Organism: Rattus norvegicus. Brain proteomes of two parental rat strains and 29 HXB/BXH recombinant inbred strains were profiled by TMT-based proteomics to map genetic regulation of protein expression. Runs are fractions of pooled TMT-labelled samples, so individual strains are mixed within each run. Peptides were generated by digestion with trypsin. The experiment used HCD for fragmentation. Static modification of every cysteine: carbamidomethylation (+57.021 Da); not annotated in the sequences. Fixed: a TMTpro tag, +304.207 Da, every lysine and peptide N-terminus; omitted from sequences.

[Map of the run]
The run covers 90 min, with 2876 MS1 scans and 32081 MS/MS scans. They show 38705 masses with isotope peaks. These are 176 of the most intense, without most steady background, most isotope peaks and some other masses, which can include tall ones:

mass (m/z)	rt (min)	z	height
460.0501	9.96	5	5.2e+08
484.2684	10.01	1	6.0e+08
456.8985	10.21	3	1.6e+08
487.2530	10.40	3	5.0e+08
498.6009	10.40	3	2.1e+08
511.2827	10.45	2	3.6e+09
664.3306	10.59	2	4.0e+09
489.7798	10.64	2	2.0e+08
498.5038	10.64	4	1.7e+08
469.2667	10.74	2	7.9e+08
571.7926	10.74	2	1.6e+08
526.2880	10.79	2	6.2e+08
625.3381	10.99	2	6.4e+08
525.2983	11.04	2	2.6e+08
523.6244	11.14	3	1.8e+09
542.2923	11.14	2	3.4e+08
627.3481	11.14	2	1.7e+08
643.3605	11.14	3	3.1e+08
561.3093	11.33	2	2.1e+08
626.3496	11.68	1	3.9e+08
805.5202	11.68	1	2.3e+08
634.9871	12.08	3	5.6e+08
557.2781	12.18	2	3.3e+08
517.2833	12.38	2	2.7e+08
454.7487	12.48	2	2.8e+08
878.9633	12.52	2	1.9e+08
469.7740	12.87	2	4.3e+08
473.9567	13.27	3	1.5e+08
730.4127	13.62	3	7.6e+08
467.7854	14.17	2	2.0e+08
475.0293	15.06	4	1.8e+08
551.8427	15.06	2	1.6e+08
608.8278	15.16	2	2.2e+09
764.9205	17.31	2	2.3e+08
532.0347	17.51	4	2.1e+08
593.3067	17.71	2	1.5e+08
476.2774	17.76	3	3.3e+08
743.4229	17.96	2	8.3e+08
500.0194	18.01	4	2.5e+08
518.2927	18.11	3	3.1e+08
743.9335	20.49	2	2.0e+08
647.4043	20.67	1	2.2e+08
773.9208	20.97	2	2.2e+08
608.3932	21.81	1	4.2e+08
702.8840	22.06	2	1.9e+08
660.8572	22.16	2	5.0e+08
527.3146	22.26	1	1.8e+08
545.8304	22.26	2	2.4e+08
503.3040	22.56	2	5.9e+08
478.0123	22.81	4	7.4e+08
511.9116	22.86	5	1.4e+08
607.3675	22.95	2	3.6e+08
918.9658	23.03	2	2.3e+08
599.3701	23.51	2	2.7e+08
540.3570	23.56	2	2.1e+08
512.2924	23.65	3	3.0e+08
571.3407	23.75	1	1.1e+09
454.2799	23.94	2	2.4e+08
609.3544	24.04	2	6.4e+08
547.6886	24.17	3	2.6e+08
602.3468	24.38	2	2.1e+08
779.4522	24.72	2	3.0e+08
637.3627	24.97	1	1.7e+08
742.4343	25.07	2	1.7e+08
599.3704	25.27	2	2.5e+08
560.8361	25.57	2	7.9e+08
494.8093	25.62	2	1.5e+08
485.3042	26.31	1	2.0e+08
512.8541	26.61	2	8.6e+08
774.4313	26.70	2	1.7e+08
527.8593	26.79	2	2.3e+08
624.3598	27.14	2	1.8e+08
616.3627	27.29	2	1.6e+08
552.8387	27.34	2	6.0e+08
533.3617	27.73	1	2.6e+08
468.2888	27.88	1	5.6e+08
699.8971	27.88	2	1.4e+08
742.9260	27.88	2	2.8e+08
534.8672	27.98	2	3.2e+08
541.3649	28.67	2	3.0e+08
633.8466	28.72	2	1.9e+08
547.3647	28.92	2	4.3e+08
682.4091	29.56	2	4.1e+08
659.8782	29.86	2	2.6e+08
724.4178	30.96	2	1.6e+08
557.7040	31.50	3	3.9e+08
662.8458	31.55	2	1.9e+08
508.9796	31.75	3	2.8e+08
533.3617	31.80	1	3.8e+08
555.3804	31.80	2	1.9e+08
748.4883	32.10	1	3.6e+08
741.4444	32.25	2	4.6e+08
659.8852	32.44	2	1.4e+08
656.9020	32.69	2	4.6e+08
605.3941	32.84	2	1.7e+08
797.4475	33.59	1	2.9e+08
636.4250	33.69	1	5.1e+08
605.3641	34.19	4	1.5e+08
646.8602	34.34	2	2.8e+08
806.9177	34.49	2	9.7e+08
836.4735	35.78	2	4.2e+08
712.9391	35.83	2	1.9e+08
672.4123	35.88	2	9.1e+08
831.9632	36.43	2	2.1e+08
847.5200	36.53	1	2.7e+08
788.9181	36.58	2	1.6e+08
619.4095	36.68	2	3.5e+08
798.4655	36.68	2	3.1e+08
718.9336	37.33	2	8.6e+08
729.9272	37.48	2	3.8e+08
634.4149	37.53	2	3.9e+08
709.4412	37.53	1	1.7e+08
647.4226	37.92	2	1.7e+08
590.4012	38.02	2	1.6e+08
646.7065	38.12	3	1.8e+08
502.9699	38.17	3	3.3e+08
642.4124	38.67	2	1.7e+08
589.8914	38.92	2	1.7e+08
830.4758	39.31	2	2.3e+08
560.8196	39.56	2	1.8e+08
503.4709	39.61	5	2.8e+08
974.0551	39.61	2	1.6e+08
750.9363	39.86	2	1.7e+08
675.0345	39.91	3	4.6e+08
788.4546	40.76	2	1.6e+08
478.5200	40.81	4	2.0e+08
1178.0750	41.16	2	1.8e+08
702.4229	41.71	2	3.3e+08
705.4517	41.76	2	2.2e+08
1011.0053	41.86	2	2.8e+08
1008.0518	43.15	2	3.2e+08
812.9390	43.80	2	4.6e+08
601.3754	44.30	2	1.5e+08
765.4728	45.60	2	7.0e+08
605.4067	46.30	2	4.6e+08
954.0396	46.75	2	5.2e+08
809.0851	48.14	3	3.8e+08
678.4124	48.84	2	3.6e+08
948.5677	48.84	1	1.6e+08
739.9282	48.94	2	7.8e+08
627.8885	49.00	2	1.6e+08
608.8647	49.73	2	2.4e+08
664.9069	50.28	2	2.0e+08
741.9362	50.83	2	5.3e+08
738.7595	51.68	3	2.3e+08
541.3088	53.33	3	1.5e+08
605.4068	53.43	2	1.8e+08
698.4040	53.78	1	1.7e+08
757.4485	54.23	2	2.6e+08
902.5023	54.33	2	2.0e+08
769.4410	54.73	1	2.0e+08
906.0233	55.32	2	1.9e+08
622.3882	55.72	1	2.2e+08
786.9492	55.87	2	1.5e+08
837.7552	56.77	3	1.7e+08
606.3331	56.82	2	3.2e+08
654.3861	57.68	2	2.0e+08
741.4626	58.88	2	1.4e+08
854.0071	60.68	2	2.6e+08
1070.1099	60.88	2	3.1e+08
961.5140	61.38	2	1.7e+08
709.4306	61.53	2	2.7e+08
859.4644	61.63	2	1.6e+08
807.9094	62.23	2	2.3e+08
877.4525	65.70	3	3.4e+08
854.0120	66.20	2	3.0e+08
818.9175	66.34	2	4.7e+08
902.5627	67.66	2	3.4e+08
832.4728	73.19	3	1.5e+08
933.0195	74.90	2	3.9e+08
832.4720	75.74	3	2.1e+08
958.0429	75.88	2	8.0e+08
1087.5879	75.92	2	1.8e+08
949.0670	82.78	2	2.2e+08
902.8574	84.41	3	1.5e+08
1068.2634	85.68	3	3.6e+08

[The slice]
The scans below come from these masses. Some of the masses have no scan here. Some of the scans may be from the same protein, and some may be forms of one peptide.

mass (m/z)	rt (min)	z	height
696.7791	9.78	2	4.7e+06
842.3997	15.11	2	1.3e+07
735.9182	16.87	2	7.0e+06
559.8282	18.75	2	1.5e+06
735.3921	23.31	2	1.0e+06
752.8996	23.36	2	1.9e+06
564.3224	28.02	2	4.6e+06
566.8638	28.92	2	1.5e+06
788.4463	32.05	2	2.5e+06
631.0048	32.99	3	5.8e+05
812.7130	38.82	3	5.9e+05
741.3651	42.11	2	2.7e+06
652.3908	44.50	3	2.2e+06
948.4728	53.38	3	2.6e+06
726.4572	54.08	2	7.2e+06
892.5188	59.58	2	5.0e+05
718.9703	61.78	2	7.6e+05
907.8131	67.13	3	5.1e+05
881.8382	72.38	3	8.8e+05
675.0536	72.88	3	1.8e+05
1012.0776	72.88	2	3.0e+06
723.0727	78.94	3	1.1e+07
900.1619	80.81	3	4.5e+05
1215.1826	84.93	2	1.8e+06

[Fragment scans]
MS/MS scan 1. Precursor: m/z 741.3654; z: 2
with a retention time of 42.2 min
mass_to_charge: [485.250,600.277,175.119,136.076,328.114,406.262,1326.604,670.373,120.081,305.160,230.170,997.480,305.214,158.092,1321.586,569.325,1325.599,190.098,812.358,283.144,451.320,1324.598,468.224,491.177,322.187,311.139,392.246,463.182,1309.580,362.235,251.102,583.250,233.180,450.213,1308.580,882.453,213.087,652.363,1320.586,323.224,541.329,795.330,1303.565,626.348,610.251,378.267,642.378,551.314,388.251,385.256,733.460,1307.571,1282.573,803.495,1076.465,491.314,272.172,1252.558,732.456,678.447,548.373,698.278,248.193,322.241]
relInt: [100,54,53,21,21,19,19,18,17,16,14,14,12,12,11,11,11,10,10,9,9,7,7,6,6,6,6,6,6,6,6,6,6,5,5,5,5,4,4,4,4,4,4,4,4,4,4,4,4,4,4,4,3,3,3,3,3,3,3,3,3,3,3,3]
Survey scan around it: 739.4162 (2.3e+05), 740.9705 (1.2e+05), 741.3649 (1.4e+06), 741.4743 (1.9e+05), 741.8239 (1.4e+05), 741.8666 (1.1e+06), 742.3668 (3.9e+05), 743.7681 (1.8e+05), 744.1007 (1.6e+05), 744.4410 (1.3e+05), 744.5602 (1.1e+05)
Explained peaks:
175.119  y1
322.187  y2
485.250  y3
600.277  y4
812.358  y6
1076.465  y8
406.262  b1
569.325  b2
670.373  b3
882.453  b5
997.480  b6
158.092  y1-NH3
305.160  y2-NH3
468.224  y3-NH3
583.250  y4-NH3
698.278  y5-NH3
795.330  y6-NH3
551.314  b2-H2O
652.363  b3-H2O
378.267  a1
541.329  a2
642.378  a3
213.087  internal PD
283.144  internal YF-CO
311.139  internal YF
328.114  internal PDD
491.177  internal PDDY
120.081  immonium F
136.076  immonium Y
305.214  intact tag
Candidates:
- TYTPDDYFR [99%]
Source protein: Synaptotagmin-17 (Syt17, Q62807)

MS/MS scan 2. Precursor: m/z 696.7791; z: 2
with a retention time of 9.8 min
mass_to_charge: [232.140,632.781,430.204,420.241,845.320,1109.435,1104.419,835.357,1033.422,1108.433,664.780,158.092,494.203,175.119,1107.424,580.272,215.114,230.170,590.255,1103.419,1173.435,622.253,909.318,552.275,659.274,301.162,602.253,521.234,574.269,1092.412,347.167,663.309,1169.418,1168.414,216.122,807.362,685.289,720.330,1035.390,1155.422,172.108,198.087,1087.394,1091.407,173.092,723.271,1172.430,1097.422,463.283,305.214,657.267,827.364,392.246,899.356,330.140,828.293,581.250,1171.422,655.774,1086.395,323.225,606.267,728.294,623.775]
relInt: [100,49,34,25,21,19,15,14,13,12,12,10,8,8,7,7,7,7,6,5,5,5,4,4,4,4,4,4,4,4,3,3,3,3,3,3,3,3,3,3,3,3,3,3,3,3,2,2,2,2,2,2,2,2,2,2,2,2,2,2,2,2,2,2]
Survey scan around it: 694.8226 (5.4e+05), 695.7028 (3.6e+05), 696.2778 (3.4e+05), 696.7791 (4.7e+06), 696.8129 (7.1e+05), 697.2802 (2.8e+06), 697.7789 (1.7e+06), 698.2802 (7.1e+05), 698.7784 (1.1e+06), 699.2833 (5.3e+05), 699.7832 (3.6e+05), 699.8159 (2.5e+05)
Explained peaks:
175.119  y1
232.140  y2
347.167  y3
494.203  y4
420.241  b1
580.272  b2
899.356  b5
158.092  y1-NH3
215.114  y2-NH3
330.140  y3-NH3
430.204  y4-CH4SO
602.253  y6-CH4SO
909.318  y8-CH4SO
663.309  b3-CH4SO
720.330  b4-CH4SO
835.357  b5-CH4SO
1097.422  b7-CH4SO
392.246  a1
552.275  a2
664.780  prec-CH4SO^2
305.214  intact tag
Candidates:
- DCM[Oxidation]GDM[Oxidation]DGR [99%]
Source protein: ADP-ribosylhydrolase ARH1 (Adprh, Q02589)

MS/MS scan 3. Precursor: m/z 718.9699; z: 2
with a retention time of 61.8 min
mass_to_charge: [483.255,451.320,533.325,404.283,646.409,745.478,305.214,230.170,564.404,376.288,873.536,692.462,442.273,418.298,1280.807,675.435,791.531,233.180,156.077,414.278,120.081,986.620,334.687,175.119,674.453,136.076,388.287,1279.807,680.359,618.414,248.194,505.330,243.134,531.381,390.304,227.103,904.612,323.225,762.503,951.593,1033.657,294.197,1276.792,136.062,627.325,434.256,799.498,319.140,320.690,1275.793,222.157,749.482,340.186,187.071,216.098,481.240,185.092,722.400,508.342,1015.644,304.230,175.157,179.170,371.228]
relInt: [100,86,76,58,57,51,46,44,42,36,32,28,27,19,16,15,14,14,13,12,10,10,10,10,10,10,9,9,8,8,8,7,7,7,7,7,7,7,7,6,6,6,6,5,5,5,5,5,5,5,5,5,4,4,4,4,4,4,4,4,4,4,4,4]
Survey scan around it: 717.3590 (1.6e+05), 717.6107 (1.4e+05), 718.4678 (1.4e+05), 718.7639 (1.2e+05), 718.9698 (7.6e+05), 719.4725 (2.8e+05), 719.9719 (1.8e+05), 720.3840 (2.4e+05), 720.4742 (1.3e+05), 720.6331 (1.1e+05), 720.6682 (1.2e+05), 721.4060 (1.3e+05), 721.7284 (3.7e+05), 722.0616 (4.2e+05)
Explained peaks:
451.320  y1
564.404  y2
692.462  y3
791.531  y4
904.612  y5
1033.657  y6
404.283  b1
533.325  b2
646.409  b3
745.478  b4
873.536  b5
986.620  b6
674.453  y3-H2O
675.435  y3-NH3
1015.644  y6-H2O
376.288  a1
505.330  a2
618.414  a3
243.134  internal EL
305.214  intact tag
Candidates:
- VELVQLK [99%]
Source protein: cGMP-dependent protein kinase (Prkg1, A0A8I6A9E8)

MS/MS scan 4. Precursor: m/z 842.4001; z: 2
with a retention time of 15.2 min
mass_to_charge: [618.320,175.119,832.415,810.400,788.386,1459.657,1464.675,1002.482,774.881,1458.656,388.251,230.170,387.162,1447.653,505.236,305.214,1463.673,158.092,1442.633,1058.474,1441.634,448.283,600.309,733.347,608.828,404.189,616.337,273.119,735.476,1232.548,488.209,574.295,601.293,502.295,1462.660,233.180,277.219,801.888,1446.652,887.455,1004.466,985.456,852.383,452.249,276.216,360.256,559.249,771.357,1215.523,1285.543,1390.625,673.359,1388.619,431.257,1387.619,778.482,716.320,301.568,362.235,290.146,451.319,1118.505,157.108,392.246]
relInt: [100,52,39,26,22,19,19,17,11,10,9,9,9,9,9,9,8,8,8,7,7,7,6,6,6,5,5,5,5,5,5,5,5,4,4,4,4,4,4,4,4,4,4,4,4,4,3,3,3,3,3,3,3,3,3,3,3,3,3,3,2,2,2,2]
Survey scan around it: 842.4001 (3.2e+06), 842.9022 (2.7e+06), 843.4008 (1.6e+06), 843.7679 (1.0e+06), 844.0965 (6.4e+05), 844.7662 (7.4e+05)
Explained peaks:
175.119  y1
290.146  y2
404.189  y3
505.236  y4
618.320  y5
733.347  y6
832.415  y7
1004.466  y9
1118.505  y10
1232.548  y11
452.249  b1
852.383  b5
157.108  y1-H2O
158.092  y1-NH3
273.119  y2-NH3
387.162  y3-NH3
488.209  y4-NH3
600.309  y5-H2O
601.293  y5-NH3
716.320  y6-NH3
1215.523  y11-NH3
502.295  b2-CH4SO
616.337  b3-CH4SO
673.359  b4-CH4SO
788.386  b5-CH4SO
887.455  b6-CH4SO
1002.482  b7-CH4SO
810.400  prec-CH4SO^2
305.214  intact tag
Candidates:
- M[Oxidation]NNGDVDLTNDR [99%]
Source protein: Contactin-1 (Cntn1, Q63198)

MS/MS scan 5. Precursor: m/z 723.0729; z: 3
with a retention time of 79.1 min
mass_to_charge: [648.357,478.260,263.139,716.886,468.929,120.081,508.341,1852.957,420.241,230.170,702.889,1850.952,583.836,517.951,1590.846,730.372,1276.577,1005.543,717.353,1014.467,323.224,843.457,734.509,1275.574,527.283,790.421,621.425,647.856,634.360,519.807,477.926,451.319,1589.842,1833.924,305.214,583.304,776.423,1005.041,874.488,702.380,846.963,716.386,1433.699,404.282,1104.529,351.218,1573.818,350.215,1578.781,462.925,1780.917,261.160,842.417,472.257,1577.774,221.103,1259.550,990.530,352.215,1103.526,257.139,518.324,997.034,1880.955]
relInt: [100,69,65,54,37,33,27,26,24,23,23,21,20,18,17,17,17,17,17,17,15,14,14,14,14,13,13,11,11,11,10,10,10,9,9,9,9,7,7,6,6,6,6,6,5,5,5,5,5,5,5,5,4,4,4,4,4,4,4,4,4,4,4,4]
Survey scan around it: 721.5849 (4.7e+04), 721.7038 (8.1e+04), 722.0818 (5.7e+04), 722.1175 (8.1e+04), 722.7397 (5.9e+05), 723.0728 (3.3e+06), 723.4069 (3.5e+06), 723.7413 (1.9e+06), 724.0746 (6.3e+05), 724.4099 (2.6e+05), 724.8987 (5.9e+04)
Explained peaks:
451.319  y1
508.341  y2
621.425  y3
734.509  y4
874.488  y12^2
420.241  b1
583.304  b2
730.372  b3
843.457  b4
990.530  b5
1433.699  b9
717.353  b9^2
702.380  a3
120.081  immonium F
305.214  intact tag
Candidates:
- DYFLFRDGDILGK [99%]
Source protein: 10 kDa heat shock protein, mitochondrial (Hspe1, P26772)

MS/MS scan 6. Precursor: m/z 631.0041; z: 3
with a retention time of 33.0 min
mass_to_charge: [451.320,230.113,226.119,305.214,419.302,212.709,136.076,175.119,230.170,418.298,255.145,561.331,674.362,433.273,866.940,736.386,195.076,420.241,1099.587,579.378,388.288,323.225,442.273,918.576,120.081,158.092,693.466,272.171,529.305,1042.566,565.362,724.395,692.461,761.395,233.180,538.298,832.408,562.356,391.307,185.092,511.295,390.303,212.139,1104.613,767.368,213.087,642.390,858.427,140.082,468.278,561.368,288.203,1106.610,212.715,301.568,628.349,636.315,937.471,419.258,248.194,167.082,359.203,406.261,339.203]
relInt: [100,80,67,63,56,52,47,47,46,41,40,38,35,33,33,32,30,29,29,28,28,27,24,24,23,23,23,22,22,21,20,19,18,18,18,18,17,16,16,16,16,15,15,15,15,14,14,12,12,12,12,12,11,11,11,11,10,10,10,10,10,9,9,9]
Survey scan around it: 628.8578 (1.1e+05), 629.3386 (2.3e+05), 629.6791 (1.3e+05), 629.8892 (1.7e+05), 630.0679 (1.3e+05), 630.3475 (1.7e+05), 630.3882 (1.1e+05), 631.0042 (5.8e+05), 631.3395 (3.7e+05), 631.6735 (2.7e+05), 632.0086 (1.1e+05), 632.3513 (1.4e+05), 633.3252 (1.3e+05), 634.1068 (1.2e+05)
Explained peaks:
175.119  y1
272.171  y2
359.203  y3
674.362  y6
761.395  y7
1042.566  y10
1099.587  y11
628.349  y12^2
736.386  y14^2
420.241  b1
636.315  b3
158.092  y1-NH3
255.145  y2-NH3
832.408  b5-NH3
339.203  internal GPLA
120.081  immonium F
305.214  intact tag
Candidates:
- DSERGPLASPAFSPR [99%]
Source protein: SH3 and multiple ankyrin repeat domains protein 3 (Shank3, Q9JLU4)

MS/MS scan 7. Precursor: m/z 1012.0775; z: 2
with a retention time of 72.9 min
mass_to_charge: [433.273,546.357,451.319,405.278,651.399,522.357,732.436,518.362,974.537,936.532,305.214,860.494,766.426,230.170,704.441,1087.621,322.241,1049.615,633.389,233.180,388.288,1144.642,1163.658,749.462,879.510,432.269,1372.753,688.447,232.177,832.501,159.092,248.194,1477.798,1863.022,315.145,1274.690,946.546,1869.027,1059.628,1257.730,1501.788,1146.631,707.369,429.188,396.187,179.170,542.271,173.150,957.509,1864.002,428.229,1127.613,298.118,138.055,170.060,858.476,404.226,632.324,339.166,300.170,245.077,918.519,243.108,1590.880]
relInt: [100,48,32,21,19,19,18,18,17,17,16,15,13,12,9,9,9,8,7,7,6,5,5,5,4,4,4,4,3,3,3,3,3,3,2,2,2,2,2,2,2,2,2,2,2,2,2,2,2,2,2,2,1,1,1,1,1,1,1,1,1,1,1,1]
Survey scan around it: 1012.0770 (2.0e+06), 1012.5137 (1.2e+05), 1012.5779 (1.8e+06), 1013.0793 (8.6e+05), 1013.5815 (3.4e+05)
Explained peaks:
451.319  y1
522.357  y2
651.399  y3
766.426  y4
879.510  y5
936.532  y6
1049.615  y7
1163.658  y8
1477.798  y10
1590.880  y11
433.273  b1
546.357  b2
732.436  b3
860.494  b4
974.537  b5
1087.621  b6
1144.642  b7
1257.730  b8
1372.753  b9
1501.788  b10
633.389  y3-H2O
918.519  y6-H2O
1146.631  y8-NH3
1274.690  y9-NH3
957.509  b5-NH3
1127.613  b7-NH3
405.278  a1
518.362  a2
704.441  a3
832.501  a4
946.546  a5
1059.628  a6
243.108  internal QN
245.077  internal DE
300.170  internal IW
315.145  internal WQ
428.229  internal IWQ
429.188  internal WQN
542.271  internal IWQN
159.092  immonium W
305.214  intact tag
Candidates:
- QIWQNLGLDEAK [99%]
Source protein: Alanine--tRNA ligase, cytoplasmic (Aars1, P50475)

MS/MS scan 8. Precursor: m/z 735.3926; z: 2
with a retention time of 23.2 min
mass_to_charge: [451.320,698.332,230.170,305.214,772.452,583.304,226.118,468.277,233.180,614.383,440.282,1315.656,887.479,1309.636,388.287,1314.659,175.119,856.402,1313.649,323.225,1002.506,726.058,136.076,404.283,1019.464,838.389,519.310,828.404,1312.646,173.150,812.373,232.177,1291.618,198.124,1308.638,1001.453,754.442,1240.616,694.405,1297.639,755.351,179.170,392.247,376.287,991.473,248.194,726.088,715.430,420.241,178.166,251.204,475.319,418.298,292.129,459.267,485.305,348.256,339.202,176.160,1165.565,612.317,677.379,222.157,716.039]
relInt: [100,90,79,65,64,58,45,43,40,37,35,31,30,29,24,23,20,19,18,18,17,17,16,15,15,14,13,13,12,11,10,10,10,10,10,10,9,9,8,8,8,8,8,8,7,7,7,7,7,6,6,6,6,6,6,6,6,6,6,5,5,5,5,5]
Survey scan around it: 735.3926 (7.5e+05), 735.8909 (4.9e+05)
Explained peaks:
451.320  y1
614.383  y2
715.430  y3
772.452  y4
887.479  y5
1002.506  y6
468.277  b1
583.304  b2
698.332  b3
755.351  b4
856.402  b5
1019.464  b6
754.442  y4-H2O
838.389  b5-H2O
1001.453  b6-H2O
440.282  a1
828.404  a5
991.473  a6
136.076  immonium Y
305.214  intact tag
Candidates:
- YDDGTYK [99%]
Source protein: Phosphatidylinositol 3,4,5-trisphosphate-dependent Rac exchanger 1 protein (Prex1, A0A8I6GLR6)

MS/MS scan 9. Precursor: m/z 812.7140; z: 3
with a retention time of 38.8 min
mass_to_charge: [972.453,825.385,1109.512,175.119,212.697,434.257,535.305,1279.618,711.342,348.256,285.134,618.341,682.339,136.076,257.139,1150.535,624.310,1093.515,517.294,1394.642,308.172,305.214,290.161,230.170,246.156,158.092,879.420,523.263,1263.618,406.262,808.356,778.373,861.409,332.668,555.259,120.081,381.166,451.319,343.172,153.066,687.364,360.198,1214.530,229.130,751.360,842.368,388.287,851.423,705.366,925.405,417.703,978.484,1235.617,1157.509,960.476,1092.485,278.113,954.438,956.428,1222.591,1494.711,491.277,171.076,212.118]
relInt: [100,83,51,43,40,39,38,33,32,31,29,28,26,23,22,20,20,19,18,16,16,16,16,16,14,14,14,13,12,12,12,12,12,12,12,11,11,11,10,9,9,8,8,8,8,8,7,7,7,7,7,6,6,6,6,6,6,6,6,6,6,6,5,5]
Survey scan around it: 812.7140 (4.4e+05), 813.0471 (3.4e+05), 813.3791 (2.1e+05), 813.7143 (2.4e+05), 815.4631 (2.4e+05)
Explained peaks:
175.119  y1
246.156  y2
360.198  y3
523.263  y4
624.310  y5
711.342  y6
825.385  y7
972.453  y8
1109.512  y9
555.259  y9^2
1222.591  y10
1279.618  y11
1394.642  y12
434.257  b1
535.305  b2
682.339  b3
842.368  b4
1157.509  b7
1214.530  b8
158.092  y1-NH3
229.130  y2-NH3
343.172  y3-NH3
808.356  y7-NH3
954.438  y8-H2O
1092.485  y9-NH3
517.294  b2-H2O
618.341  b3-CH4SO
778.373  b4-CH4SO
879.420  b5-CH4SO
925.405  b5-H2O
978.484  b6-CH4SO
1093.515  b7-CH4SO
1150.535  b8-CH4SO
1263.618  b9-CH4SO
406.262  a1
257.139  internal HF-CO
278.113  internal YN
285.134  internal HF
308.172  internal GLH
120.081  immonium F
136.076  immonium Y
305.214  intact tag
Candidates:
- ETM[Oxidation]CTVDGLHFNSTYNAR [99%]
Source protein: E3 ubiquitin-protein ligase TRIM9 (Trim9, Q91ZY8)

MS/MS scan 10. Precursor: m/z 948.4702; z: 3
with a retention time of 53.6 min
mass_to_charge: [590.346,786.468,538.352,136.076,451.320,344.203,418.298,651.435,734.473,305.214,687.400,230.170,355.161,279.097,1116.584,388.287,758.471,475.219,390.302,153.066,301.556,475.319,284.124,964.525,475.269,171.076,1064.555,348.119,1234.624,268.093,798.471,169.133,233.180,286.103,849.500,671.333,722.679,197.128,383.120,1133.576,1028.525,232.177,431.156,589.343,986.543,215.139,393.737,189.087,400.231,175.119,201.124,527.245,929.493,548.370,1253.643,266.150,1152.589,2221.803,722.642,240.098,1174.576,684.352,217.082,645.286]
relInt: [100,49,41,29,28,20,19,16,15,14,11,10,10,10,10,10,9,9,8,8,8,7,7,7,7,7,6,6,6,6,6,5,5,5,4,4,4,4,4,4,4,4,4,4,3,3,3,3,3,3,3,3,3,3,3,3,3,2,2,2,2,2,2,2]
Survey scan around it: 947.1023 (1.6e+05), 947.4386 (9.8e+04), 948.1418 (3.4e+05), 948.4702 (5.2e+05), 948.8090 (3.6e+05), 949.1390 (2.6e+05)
Explained peaks:
451.320  y1
538.352  y2
651.435  y3
798.471  y4
1028.525  y6
418.298  b1
475.319  b2
590.346  b3
687.400  b4
786.468  b5
1064.555  b7
734.473  y4-CH4SO
849.500  y5-CH4SO
964.525  y6-CH4SO
1133.576  b8-H2O
1234.624  b9-H2O
390.302  a1
758.471  a5
169.133  internal PV-CO
171.076  internal ST-H2O
189.087  internal ST
197.128  internal PV
201.124  internal IS
215.139  internal TI
217.082  internal SE
279.097  internal YD
475.219  internal DPVY
136.076  immonium Y
305.214  intact tag
Candidates:
- LGDPVYDSTISESM[Oxidation]DDM[Oxidation]LSK [90%]
Source protein: Glutathione hydrolase 7 (Ggt7, Q99MZ4)

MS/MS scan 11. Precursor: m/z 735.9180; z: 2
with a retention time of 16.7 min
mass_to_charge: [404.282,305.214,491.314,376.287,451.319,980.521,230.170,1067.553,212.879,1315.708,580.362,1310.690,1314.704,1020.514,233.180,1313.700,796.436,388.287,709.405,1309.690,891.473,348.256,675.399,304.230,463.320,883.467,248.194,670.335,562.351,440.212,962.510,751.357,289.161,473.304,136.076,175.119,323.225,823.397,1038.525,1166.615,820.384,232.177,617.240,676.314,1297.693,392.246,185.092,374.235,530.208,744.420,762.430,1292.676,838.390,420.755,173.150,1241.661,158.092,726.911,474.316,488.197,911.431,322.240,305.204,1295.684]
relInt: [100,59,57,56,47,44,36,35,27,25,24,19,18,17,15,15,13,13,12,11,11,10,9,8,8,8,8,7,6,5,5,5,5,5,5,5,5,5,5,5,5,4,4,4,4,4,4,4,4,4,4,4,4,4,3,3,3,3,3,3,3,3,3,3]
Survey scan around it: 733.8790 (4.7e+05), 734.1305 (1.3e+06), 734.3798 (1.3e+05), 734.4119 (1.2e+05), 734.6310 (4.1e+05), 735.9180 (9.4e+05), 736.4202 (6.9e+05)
Explained peaks:
451.319  y1
580.362  y2
709.405  y3
796.436  y4
883.467  y5
980.521  y6
1067.553  y7
404.282  b1
491.314  b2
675.399  b4
762.430  b5
891.473  b6
1020.514  b7
562.351  y2-H2O
962.510  y6-H2O
473.304  b2-H2O
744.420  b5-H2O
376.287  a1
463.320  a2
726.911  prec-H2O^2
185.092  internal SP
530.208  internal PSSEE
305.214  intact tag
Candidates:
- VSPSSEEK [99%]
Source protein: DnaJ heat shock protein family (Hsp40) member B2 (Dnajb2, A0A8I6A3U5)

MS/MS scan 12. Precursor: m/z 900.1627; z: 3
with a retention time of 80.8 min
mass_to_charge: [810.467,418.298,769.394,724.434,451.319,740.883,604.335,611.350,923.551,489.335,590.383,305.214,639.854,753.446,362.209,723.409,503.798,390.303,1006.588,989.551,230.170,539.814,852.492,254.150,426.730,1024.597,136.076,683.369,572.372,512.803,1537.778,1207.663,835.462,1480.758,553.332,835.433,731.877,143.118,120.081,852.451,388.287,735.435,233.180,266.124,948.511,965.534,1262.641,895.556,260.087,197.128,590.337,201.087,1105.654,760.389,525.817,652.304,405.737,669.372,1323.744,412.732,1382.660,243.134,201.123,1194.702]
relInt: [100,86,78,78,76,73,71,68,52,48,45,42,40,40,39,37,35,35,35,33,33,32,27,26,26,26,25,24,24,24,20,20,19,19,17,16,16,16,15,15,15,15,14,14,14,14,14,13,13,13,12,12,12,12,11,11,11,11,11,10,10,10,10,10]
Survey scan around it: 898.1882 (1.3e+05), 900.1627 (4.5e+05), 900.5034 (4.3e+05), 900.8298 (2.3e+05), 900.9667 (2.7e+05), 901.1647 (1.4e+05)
Explained peaks:
451.319  y1
611.350  y2
724.434  y3
852.492  y4
989.551  y5
1262.641  y8
418.298  b1
489.335  b2
590.383  b3
753.446  b4
810.467  b5
923.551  b6
1024.597  b7
1194.702  b9
1323.744  b10
835.462  y4-NH3
572.372  b3-H2O
735.435  b4-H2O
1006.588  b7-H2O
1105.654  b8-H2O
390.303  a1
895.556  a6
201.087  internal AE
201.123  internal TV
243.134  internal EL
266.124  internal HQ
136.076  immonium Y
305.214  intact tag
Candidates:
- LATYGITVAELTGDHQLCK [99%]
Source protein: U5 small nuclear ribonucleoprotein 200 kDa helicase (Snrnp200, F1LNJ2)

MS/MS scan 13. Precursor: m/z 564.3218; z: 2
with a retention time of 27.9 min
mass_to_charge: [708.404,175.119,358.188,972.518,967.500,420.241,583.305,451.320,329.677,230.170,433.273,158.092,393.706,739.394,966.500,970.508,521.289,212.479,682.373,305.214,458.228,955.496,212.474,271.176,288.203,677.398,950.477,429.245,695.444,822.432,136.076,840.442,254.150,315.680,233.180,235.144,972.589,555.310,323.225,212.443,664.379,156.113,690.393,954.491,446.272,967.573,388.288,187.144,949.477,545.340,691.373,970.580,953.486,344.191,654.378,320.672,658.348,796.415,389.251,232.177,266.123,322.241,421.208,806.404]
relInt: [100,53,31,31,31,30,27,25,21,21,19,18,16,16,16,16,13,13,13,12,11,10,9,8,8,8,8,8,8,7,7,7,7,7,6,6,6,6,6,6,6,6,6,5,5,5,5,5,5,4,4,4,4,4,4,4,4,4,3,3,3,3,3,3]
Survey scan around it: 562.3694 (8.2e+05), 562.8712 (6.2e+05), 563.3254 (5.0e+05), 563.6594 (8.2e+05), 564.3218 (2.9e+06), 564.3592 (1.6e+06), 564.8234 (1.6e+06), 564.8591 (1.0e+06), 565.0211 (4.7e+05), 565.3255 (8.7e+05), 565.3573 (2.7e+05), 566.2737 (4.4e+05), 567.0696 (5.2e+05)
Explained peaks:
175.119  y1
288.203  y2
389.251  y3
446.272  y4
545.340  y5
708.404  y6
420.241  b1
583.305  b2
682.373  b3
739.394  b4
840.442  b5
158.092  y1-NH3
271.176  y2-NH3
429.245  y4-NH3
690.393  y6-H2O
691.373  y6-NH3
822.432  b5-H2O
654.378  a3
421.208  internal YVGT
136.076  immonium Y
305.214  intact tag
Candidates:
- DYVGTLR [99%]
Source protein: Phosphatidylinositol 3,4,5-trisphosphate-dependent Rac exchanger 1 protein (Prex1, A0A8I6GLR6)

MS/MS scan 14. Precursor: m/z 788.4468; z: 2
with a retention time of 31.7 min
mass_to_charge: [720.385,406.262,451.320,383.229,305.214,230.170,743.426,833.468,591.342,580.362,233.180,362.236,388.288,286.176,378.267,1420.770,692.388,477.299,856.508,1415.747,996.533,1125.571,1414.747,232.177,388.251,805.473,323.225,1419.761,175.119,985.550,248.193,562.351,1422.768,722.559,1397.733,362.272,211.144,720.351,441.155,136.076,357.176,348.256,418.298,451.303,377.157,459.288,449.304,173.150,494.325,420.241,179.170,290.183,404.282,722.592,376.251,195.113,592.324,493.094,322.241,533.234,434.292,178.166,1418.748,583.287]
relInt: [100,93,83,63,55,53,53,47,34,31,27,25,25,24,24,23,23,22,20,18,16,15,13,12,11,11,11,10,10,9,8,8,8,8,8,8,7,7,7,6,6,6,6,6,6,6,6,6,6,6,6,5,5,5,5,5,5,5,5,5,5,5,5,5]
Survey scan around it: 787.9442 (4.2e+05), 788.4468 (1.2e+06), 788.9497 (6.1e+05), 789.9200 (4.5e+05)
Explained peaks:
451.320  y1
580.362  y2
743.426  y3
856.508  y4
985.550  y5
406.262  b1
477.299  b2
591.342  b3
720.385  b4
833.468  b5
996.533  b6
1125.571  b7
434.292  y1-NH3
562.351  y2-H2O
420.241  y4-NH3^2
459.288  b2-H2O
378.267  a1
449.304  a2
692.388  a4
805.473  a5
357.176  internal NEI
136.076  immonium Y
305.214  intact tag
Candidates:
- TANEIYEK [99%]
Source protein: Similar to chromosome 13 open reading frame 7 (Predicted) (Obi1, A6HUB2)

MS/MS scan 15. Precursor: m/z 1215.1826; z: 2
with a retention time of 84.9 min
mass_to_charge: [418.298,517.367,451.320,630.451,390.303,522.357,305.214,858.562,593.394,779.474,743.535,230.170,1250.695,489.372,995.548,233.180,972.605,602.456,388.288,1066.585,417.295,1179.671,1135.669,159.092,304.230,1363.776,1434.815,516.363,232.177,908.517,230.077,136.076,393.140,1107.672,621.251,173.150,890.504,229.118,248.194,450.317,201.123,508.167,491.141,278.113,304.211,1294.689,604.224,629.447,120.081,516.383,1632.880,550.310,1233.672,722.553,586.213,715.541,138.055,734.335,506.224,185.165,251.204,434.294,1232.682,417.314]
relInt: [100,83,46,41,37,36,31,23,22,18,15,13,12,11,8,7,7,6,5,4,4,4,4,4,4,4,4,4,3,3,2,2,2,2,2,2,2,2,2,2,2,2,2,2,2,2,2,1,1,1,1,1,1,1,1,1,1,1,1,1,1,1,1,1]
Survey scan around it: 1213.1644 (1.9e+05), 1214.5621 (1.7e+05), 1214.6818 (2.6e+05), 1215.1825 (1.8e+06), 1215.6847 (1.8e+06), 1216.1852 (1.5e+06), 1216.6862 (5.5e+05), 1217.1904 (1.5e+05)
Explained peaks:
451.320  y1
522.357  y2
593.394  y3
779.474  y4
908.517  y5
995.548  y6
1066.585  y7
1179.671  y8
1294.689  y9
418.298  b1
517.367  b2
630.451  b3
743.535  b4
858.562  b5
972.605  b6
1135.669  b7
1250.695  b8
1363.776  b9
1434.815  b10
434.294  y1-NH3
890.504  y5-H2O
1232.682  b8-H2O
1233.672  b8-NH3
1632.880  b12-H2O
390.303  a1
489.372  a2
602.456  a3
715.541  a4
1107.672  a7
201.123  internal LD-CO
229.118  internal LD
230.077  internal DN
278.113  internal NY
393.140  internal DNY
506.224  internal LDNY
508.167  internal DNYD
136.076  immonium Y
159.092  immonium W
305.214  intact tag
Candidates:
- LVILDNYDLASEWAAK [99%]
Source protein: Glucosamine-6-phosphate isomerase (Gnpda2, F7FL82)

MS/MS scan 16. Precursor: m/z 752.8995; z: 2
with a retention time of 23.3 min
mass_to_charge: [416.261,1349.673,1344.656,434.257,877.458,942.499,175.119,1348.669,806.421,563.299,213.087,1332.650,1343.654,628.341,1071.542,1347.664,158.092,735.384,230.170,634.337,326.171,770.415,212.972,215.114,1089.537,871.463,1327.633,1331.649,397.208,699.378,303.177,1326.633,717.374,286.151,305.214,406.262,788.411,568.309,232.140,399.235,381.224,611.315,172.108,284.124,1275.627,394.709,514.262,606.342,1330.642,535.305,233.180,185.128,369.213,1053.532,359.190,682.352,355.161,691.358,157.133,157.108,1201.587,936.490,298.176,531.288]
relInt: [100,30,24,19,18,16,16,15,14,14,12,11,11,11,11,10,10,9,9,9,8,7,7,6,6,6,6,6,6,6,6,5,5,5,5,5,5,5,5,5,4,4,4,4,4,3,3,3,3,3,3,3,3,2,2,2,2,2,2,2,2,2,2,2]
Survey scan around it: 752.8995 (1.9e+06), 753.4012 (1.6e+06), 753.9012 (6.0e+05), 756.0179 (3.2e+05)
Explained peaks:
175.119  y1
232.140  y2
303.177  y3
416.261  y4
531.288  y5
628.341  y6
699.378  y7
770.415  y8
871.463  y9
942.499  y10
1071.542  y11
434.257  b1
563.299  b2
634.337  b3
735.384  b4
806.421  b5
877.458  b6
1089.537  b8
157.108  y1-H2O
158.092  y1-NH3
215.114  y2-NH3
286.151  y3-NH3
399.235  y4-NH3
514.262  y5-NH3
611.315  y6-NH3
682.352  y7-NH3
1053.532  y11-H2O
717.374  b4-H2O
788.411  b5-H2O
406.262  a1
535.305  a2
606.342  a3
157.133  internal LA-CO
185.128  internal LA
213.087  internal PD
284.124  internal APD
326.171  internal PDL
355.161  internal AAPD
397.208  internal APDL
305.214  intact tag
Candidates:
- EEATAAPDLAGR [99%]
Source protein: General receptor for phosphoinositides 1-associated scaffold protein (Tamalin, Q8R4T5)

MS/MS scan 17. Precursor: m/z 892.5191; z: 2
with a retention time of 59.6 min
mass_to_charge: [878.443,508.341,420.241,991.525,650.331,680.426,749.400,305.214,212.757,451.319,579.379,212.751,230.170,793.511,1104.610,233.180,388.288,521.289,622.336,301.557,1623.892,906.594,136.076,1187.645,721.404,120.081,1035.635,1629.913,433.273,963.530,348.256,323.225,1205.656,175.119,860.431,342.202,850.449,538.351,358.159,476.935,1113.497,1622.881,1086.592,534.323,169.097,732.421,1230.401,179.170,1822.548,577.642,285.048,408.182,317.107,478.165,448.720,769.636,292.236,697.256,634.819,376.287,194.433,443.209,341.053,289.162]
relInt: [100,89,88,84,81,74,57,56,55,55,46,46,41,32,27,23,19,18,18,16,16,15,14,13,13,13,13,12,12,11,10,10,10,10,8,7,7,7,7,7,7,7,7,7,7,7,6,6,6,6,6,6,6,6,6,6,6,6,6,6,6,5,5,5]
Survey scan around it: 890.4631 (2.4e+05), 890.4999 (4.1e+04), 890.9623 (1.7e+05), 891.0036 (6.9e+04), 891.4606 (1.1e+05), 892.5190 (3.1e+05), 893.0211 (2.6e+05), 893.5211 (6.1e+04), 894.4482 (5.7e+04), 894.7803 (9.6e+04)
Explained peaks:
451.319  y1
508.341  y2
579.379  y3
680.426  y4
793.511  y5
906.594  y6
1035.635  y7
420.241  b1
521.289  b2
650.331  b3
749.400  b4
878.443  b5
991.525  b6
1104.610  b7
1205.656  b8
860.431  b5-H2O
1086.592  b7-H2O
1187.645  b8-H2O
622.336  a3
721.404  a4
850.449  a5
963.530  a6
342.202  internal VEL
358.159  internal EVE
305.214  intact tag
Candidates:
- DTEVELLTAGK [99%]
Source protein: Midasin (Mdn1, A0A0G2K9L9)

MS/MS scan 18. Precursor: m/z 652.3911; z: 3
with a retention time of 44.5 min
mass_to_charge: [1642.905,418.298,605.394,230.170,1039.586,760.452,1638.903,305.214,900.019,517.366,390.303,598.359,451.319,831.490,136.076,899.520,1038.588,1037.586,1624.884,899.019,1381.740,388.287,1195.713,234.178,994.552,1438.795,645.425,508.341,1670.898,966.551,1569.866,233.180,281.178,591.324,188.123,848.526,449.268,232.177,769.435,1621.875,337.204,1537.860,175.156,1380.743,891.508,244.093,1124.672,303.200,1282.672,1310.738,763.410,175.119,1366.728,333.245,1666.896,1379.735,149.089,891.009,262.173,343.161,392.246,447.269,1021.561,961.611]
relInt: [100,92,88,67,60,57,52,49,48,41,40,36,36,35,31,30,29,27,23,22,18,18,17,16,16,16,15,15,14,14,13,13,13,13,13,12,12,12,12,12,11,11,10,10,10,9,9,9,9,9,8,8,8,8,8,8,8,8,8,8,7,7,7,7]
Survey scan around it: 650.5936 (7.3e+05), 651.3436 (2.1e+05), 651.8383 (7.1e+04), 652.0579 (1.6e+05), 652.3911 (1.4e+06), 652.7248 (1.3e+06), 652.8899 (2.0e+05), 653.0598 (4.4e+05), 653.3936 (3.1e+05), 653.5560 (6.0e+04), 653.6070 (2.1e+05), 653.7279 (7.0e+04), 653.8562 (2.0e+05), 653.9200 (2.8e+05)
Explained peaks:
451.319  y1
508.341  y2
605.394  y3
303.200  y3^2
848.526  y5
961.611  y6
1124.672  y7
1195.713  y8
598.359  y8^2
1310.738  y9
1438.795  y10
1537.860  y11
769.435  y11^2
418.298  b1
517.366  b2
645.425  b3
760.452  b4
831.490  b5
994.552  b6
390.303  a1
966.551  a6
244.093  internal QD
343.161  internal VQD
136.076  immonium Y
305.214  intact tag
Candidates:
- LVQDAYLSRPGK [99%]
Source protein: Plexin-A1 (Plxna1, A0A8I6AGW9)

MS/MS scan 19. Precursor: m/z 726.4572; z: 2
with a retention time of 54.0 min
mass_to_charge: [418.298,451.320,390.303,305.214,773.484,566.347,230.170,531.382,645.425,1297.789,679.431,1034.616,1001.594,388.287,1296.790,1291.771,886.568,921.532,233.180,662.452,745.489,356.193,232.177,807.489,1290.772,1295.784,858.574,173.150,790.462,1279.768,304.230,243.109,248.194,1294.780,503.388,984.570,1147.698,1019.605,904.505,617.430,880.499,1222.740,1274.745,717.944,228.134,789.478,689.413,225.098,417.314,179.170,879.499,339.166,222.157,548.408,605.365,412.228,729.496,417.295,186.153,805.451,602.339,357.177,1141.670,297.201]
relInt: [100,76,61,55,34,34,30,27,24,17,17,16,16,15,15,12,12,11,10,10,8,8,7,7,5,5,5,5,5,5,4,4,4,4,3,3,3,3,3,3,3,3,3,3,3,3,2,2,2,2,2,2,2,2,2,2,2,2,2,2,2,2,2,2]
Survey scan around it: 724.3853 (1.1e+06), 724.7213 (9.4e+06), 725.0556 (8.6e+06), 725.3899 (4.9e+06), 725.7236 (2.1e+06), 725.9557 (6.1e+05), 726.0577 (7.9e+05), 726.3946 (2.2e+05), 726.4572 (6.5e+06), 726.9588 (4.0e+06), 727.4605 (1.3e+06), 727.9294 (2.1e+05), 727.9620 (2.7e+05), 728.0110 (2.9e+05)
Explained peaks:
451.320  y1
679.431  y3
807.489  y4
921.532  y5
1034.616  y6
418.298  b1
531.382  b2
645.425  b3
773.484  b4
1001.594  b6
789.478  y4-H2O
790.462  y4-NH3
904.505  y5-NH3
984.570  b6-NH3
390.303  a1
503.388  a2
617.430  a3
745.489  a4
717.944  prec-NH3^2
228.134  internal LN
243.109  internal NQ
339.166  internal QVE-H2O
356.193  internal LNQ
357.177  internal QVE
305.214  intact tag
Candidates:
- ILNQVEK [60%]
Source protein: Rap guanine nucleotide exchange factor 2 (Rapgef2, F1M386), if the peptide is right

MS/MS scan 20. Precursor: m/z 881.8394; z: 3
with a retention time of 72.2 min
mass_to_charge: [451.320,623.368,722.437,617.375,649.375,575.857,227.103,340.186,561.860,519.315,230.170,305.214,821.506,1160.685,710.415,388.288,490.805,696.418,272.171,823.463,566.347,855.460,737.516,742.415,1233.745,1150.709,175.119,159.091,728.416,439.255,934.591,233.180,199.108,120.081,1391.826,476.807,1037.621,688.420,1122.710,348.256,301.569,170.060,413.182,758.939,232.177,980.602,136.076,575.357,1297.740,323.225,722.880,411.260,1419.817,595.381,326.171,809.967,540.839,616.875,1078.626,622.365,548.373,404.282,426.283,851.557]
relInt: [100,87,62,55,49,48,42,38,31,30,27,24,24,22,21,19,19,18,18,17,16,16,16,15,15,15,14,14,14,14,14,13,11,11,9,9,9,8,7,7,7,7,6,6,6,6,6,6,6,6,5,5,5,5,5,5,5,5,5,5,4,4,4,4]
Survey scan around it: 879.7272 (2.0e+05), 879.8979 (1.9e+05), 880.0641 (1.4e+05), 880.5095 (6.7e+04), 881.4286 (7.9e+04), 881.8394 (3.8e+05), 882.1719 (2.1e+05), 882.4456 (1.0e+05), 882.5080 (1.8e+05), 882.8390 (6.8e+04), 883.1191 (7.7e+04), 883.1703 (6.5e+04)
Explained peaks:
451.320  y1
566.347  y2
623.368  y3
722.437  y4
821.506  y5
411.260  y5^2
934.591  y6
1160.685  y8
737.516  b1
851.557  b2
426.283  b2^2
980.602  b3
490.805  b3^2
1037.621  b4
519.315  b4^2
1150.709  b5
575.857  b5^2
1297.740  b6
649.375  b6^2
742.415  b7^2
855.460  b9^2
1233.745  b6-CH4SO
1419.817  b7-CH4SO
1122.710  a5
199.108  internal PE-CO
227.103  internal PE
340.186  internal PEL
413.182  internal WPE
439.255  internal PELV
159.091  immonium W
305.214  intact tag
Candidates:
- KNEGLM[Oxidation]WPELVVGDK [99%]
Source protein: NudC domain-containing protein 1 (Nudcd1, A0A9K3Y8F7)

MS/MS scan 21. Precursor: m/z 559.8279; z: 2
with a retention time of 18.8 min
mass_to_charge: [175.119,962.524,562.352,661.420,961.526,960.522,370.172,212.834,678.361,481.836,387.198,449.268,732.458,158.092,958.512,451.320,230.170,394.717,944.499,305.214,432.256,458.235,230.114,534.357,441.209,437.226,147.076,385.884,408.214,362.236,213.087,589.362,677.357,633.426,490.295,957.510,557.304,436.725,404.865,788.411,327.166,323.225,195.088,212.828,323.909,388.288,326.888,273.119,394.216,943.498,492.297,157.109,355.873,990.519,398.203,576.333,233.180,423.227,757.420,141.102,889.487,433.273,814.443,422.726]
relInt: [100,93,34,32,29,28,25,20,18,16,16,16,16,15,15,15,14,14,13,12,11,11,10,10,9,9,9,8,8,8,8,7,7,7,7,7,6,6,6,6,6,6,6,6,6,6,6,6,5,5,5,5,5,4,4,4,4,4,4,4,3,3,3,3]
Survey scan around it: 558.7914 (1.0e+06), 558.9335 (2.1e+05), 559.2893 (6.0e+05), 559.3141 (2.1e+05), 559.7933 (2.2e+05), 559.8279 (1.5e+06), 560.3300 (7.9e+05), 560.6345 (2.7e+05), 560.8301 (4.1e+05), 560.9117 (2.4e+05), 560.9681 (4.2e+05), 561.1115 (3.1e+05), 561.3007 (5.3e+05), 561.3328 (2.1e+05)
Explained peaks:
175.119  y1
387.198  y3
458.235  y4
557.304  y5
757.420  y7
362.236  b1
449.268  b2
562.352  b3
661.420  b4
732.458  b5
157.109  y1-H2O
158.092  y1-NH3
273.119  y2-NH3
370.172  y3-NH3
441.209  y4-NH3
534.357  a3
633.426  a4
305.214  intact tag
Candidates:
- GSLVAPDR [99%]
Source protein: Alanine--tRNA ligase, cytoplasmic (Aars1, P50475)

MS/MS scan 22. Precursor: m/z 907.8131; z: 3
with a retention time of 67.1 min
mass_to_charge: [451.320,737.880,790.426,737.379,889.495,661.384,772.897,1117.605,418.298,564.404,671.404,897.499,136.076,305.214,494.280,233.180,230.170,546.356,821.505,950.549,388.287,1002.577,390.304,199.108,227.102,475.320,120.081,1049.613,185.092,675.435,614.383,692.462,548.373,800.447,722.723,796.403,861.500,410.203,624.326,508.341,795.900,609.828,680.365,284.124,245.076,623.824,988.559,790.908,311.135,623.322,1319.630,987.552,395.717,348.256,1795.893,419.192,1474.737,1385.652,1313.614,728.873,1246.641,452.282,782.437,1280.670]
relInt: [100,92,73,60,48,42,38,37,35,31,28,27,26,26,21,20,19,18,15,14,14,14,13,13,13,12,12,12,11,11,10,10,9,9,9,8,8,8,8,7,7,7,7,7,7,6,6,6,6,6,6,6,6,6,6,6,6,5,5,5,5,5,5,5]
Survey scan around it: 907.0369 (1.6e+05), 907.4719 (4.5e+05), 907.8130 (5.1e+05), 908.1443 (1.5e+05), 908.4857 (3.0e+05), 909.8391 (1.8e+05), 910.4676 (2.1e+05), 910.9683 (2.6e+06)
Explained peaks:
451.320  y1
564.404  y2
692.462  y3
821.505  y4
950.549  y5
1049.613  y6
418.298  b1
475.320  b2
546.356  b3
661.384  b4
790.426  b5
889.495  b6
1002.577  b7
1117.605  b8
1280.670  b9
675.435  y3-NH3
390.304  a1
861.500  a6
245.076  internal DE
136.076  immonium Y
305.214  intact tag
Candidates:
- LGADEVIDYTM[Oxidation]GSVEEQLK [99%]
Source protein: Reticulon 4 interacting protein 1 (Rtn4ip1, A0ABK0LH61)

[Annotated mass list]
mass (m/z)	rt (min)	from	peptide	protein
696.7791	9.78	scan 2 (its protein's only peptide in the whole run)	DCM[Oxidation]GDM[Oxidation]DGR	Adprh (rests on one peptide)
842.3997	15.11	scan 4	M[Oxidation]NNGDVDLTNDR	Cntn1
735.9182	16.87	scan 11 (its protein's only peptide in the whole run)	VSPSSEEK	Dnajb2 (rests on one peptide)
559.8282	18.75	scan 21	GSLVAPDR	Aars1
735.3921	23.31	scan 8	YDDGTYK	Prex1
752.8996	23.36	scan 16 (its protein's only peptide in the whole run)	EEATAAPDLAGR	Tamalin (rests on one peptide)
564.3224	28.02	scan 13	DYVGTLR	Prex1
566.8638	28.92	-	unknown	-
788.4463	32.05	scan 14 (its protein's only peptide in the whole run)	TANEIYEK	Obi1 (rests on one peptide)
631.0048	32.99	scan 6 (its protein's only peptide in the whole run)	DSERGPLASPAFSPR	Shank3 (rests on one peptide)
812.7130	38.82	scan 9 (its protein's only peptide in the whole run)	ETM[Oxidation]CTVDGLHFNSTYNAR	Trim9 (rests on one peptide)
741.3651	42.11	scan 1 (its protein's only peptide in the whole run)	TYTPDDYFR	Syt17 (rests on one peptide)
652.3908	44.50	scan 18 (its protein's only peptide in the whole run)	LVQDAYLSRPGK	Plxna1 (rests on one peptide)
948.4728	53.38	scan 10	LGDPVYDSTISESM[Oxidation]DDM[Oxidation]LSK	Ggt7
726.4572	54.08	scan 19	ILNQVEK (uncertain)	Rapgef2, if the peptide is right
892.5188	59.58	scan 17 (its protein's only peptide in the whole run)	DTEVELLTAGK	Mdn1 (rests on one peptide)
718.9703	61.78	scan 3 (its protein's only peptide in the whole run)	VELVQLK	Prkg1 (rests on one peptide)
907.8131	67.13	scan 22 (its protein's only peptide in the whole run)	LGADEVIDYTM[Oxidation]GSVEEQLK	Rtn4ip1 (rests on one peptide)
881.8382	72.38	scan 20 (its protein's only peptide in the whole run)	KNEGLM[Oxidation]WPELVVGDK	Nudcd1 (rests on one peptide)
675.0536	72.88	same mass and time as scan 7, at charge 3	QIWQNLGLDEAK	Aars1
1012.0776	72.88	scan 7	QIWQNLGLDEAK	Aars1
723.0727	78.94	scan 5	DYFLFRDGDILGK	Hspe1
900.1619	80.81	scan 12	LATYGITVAELTGDHQLCK	Snrnp200
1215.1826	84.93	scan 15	LVILDNYDLASEWAAK	Gnpda2

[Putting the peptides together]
- Scans 7 and 21: 2 peptides of Alanine--tRNA ligase, cytoplasmic (Aars1, P50475). These scans cover residues 154-165 and 626-633 of its 968 residues.
- Scans 8 and 13: 2 peptides of Phosphatidylinositol 3,4,5-trisphosphate-dependent Rac exchanger 1 protein (Prex1, A0A8I6GLR6). These scans cover residues 58-64 and 491-497 of its 1646 residues.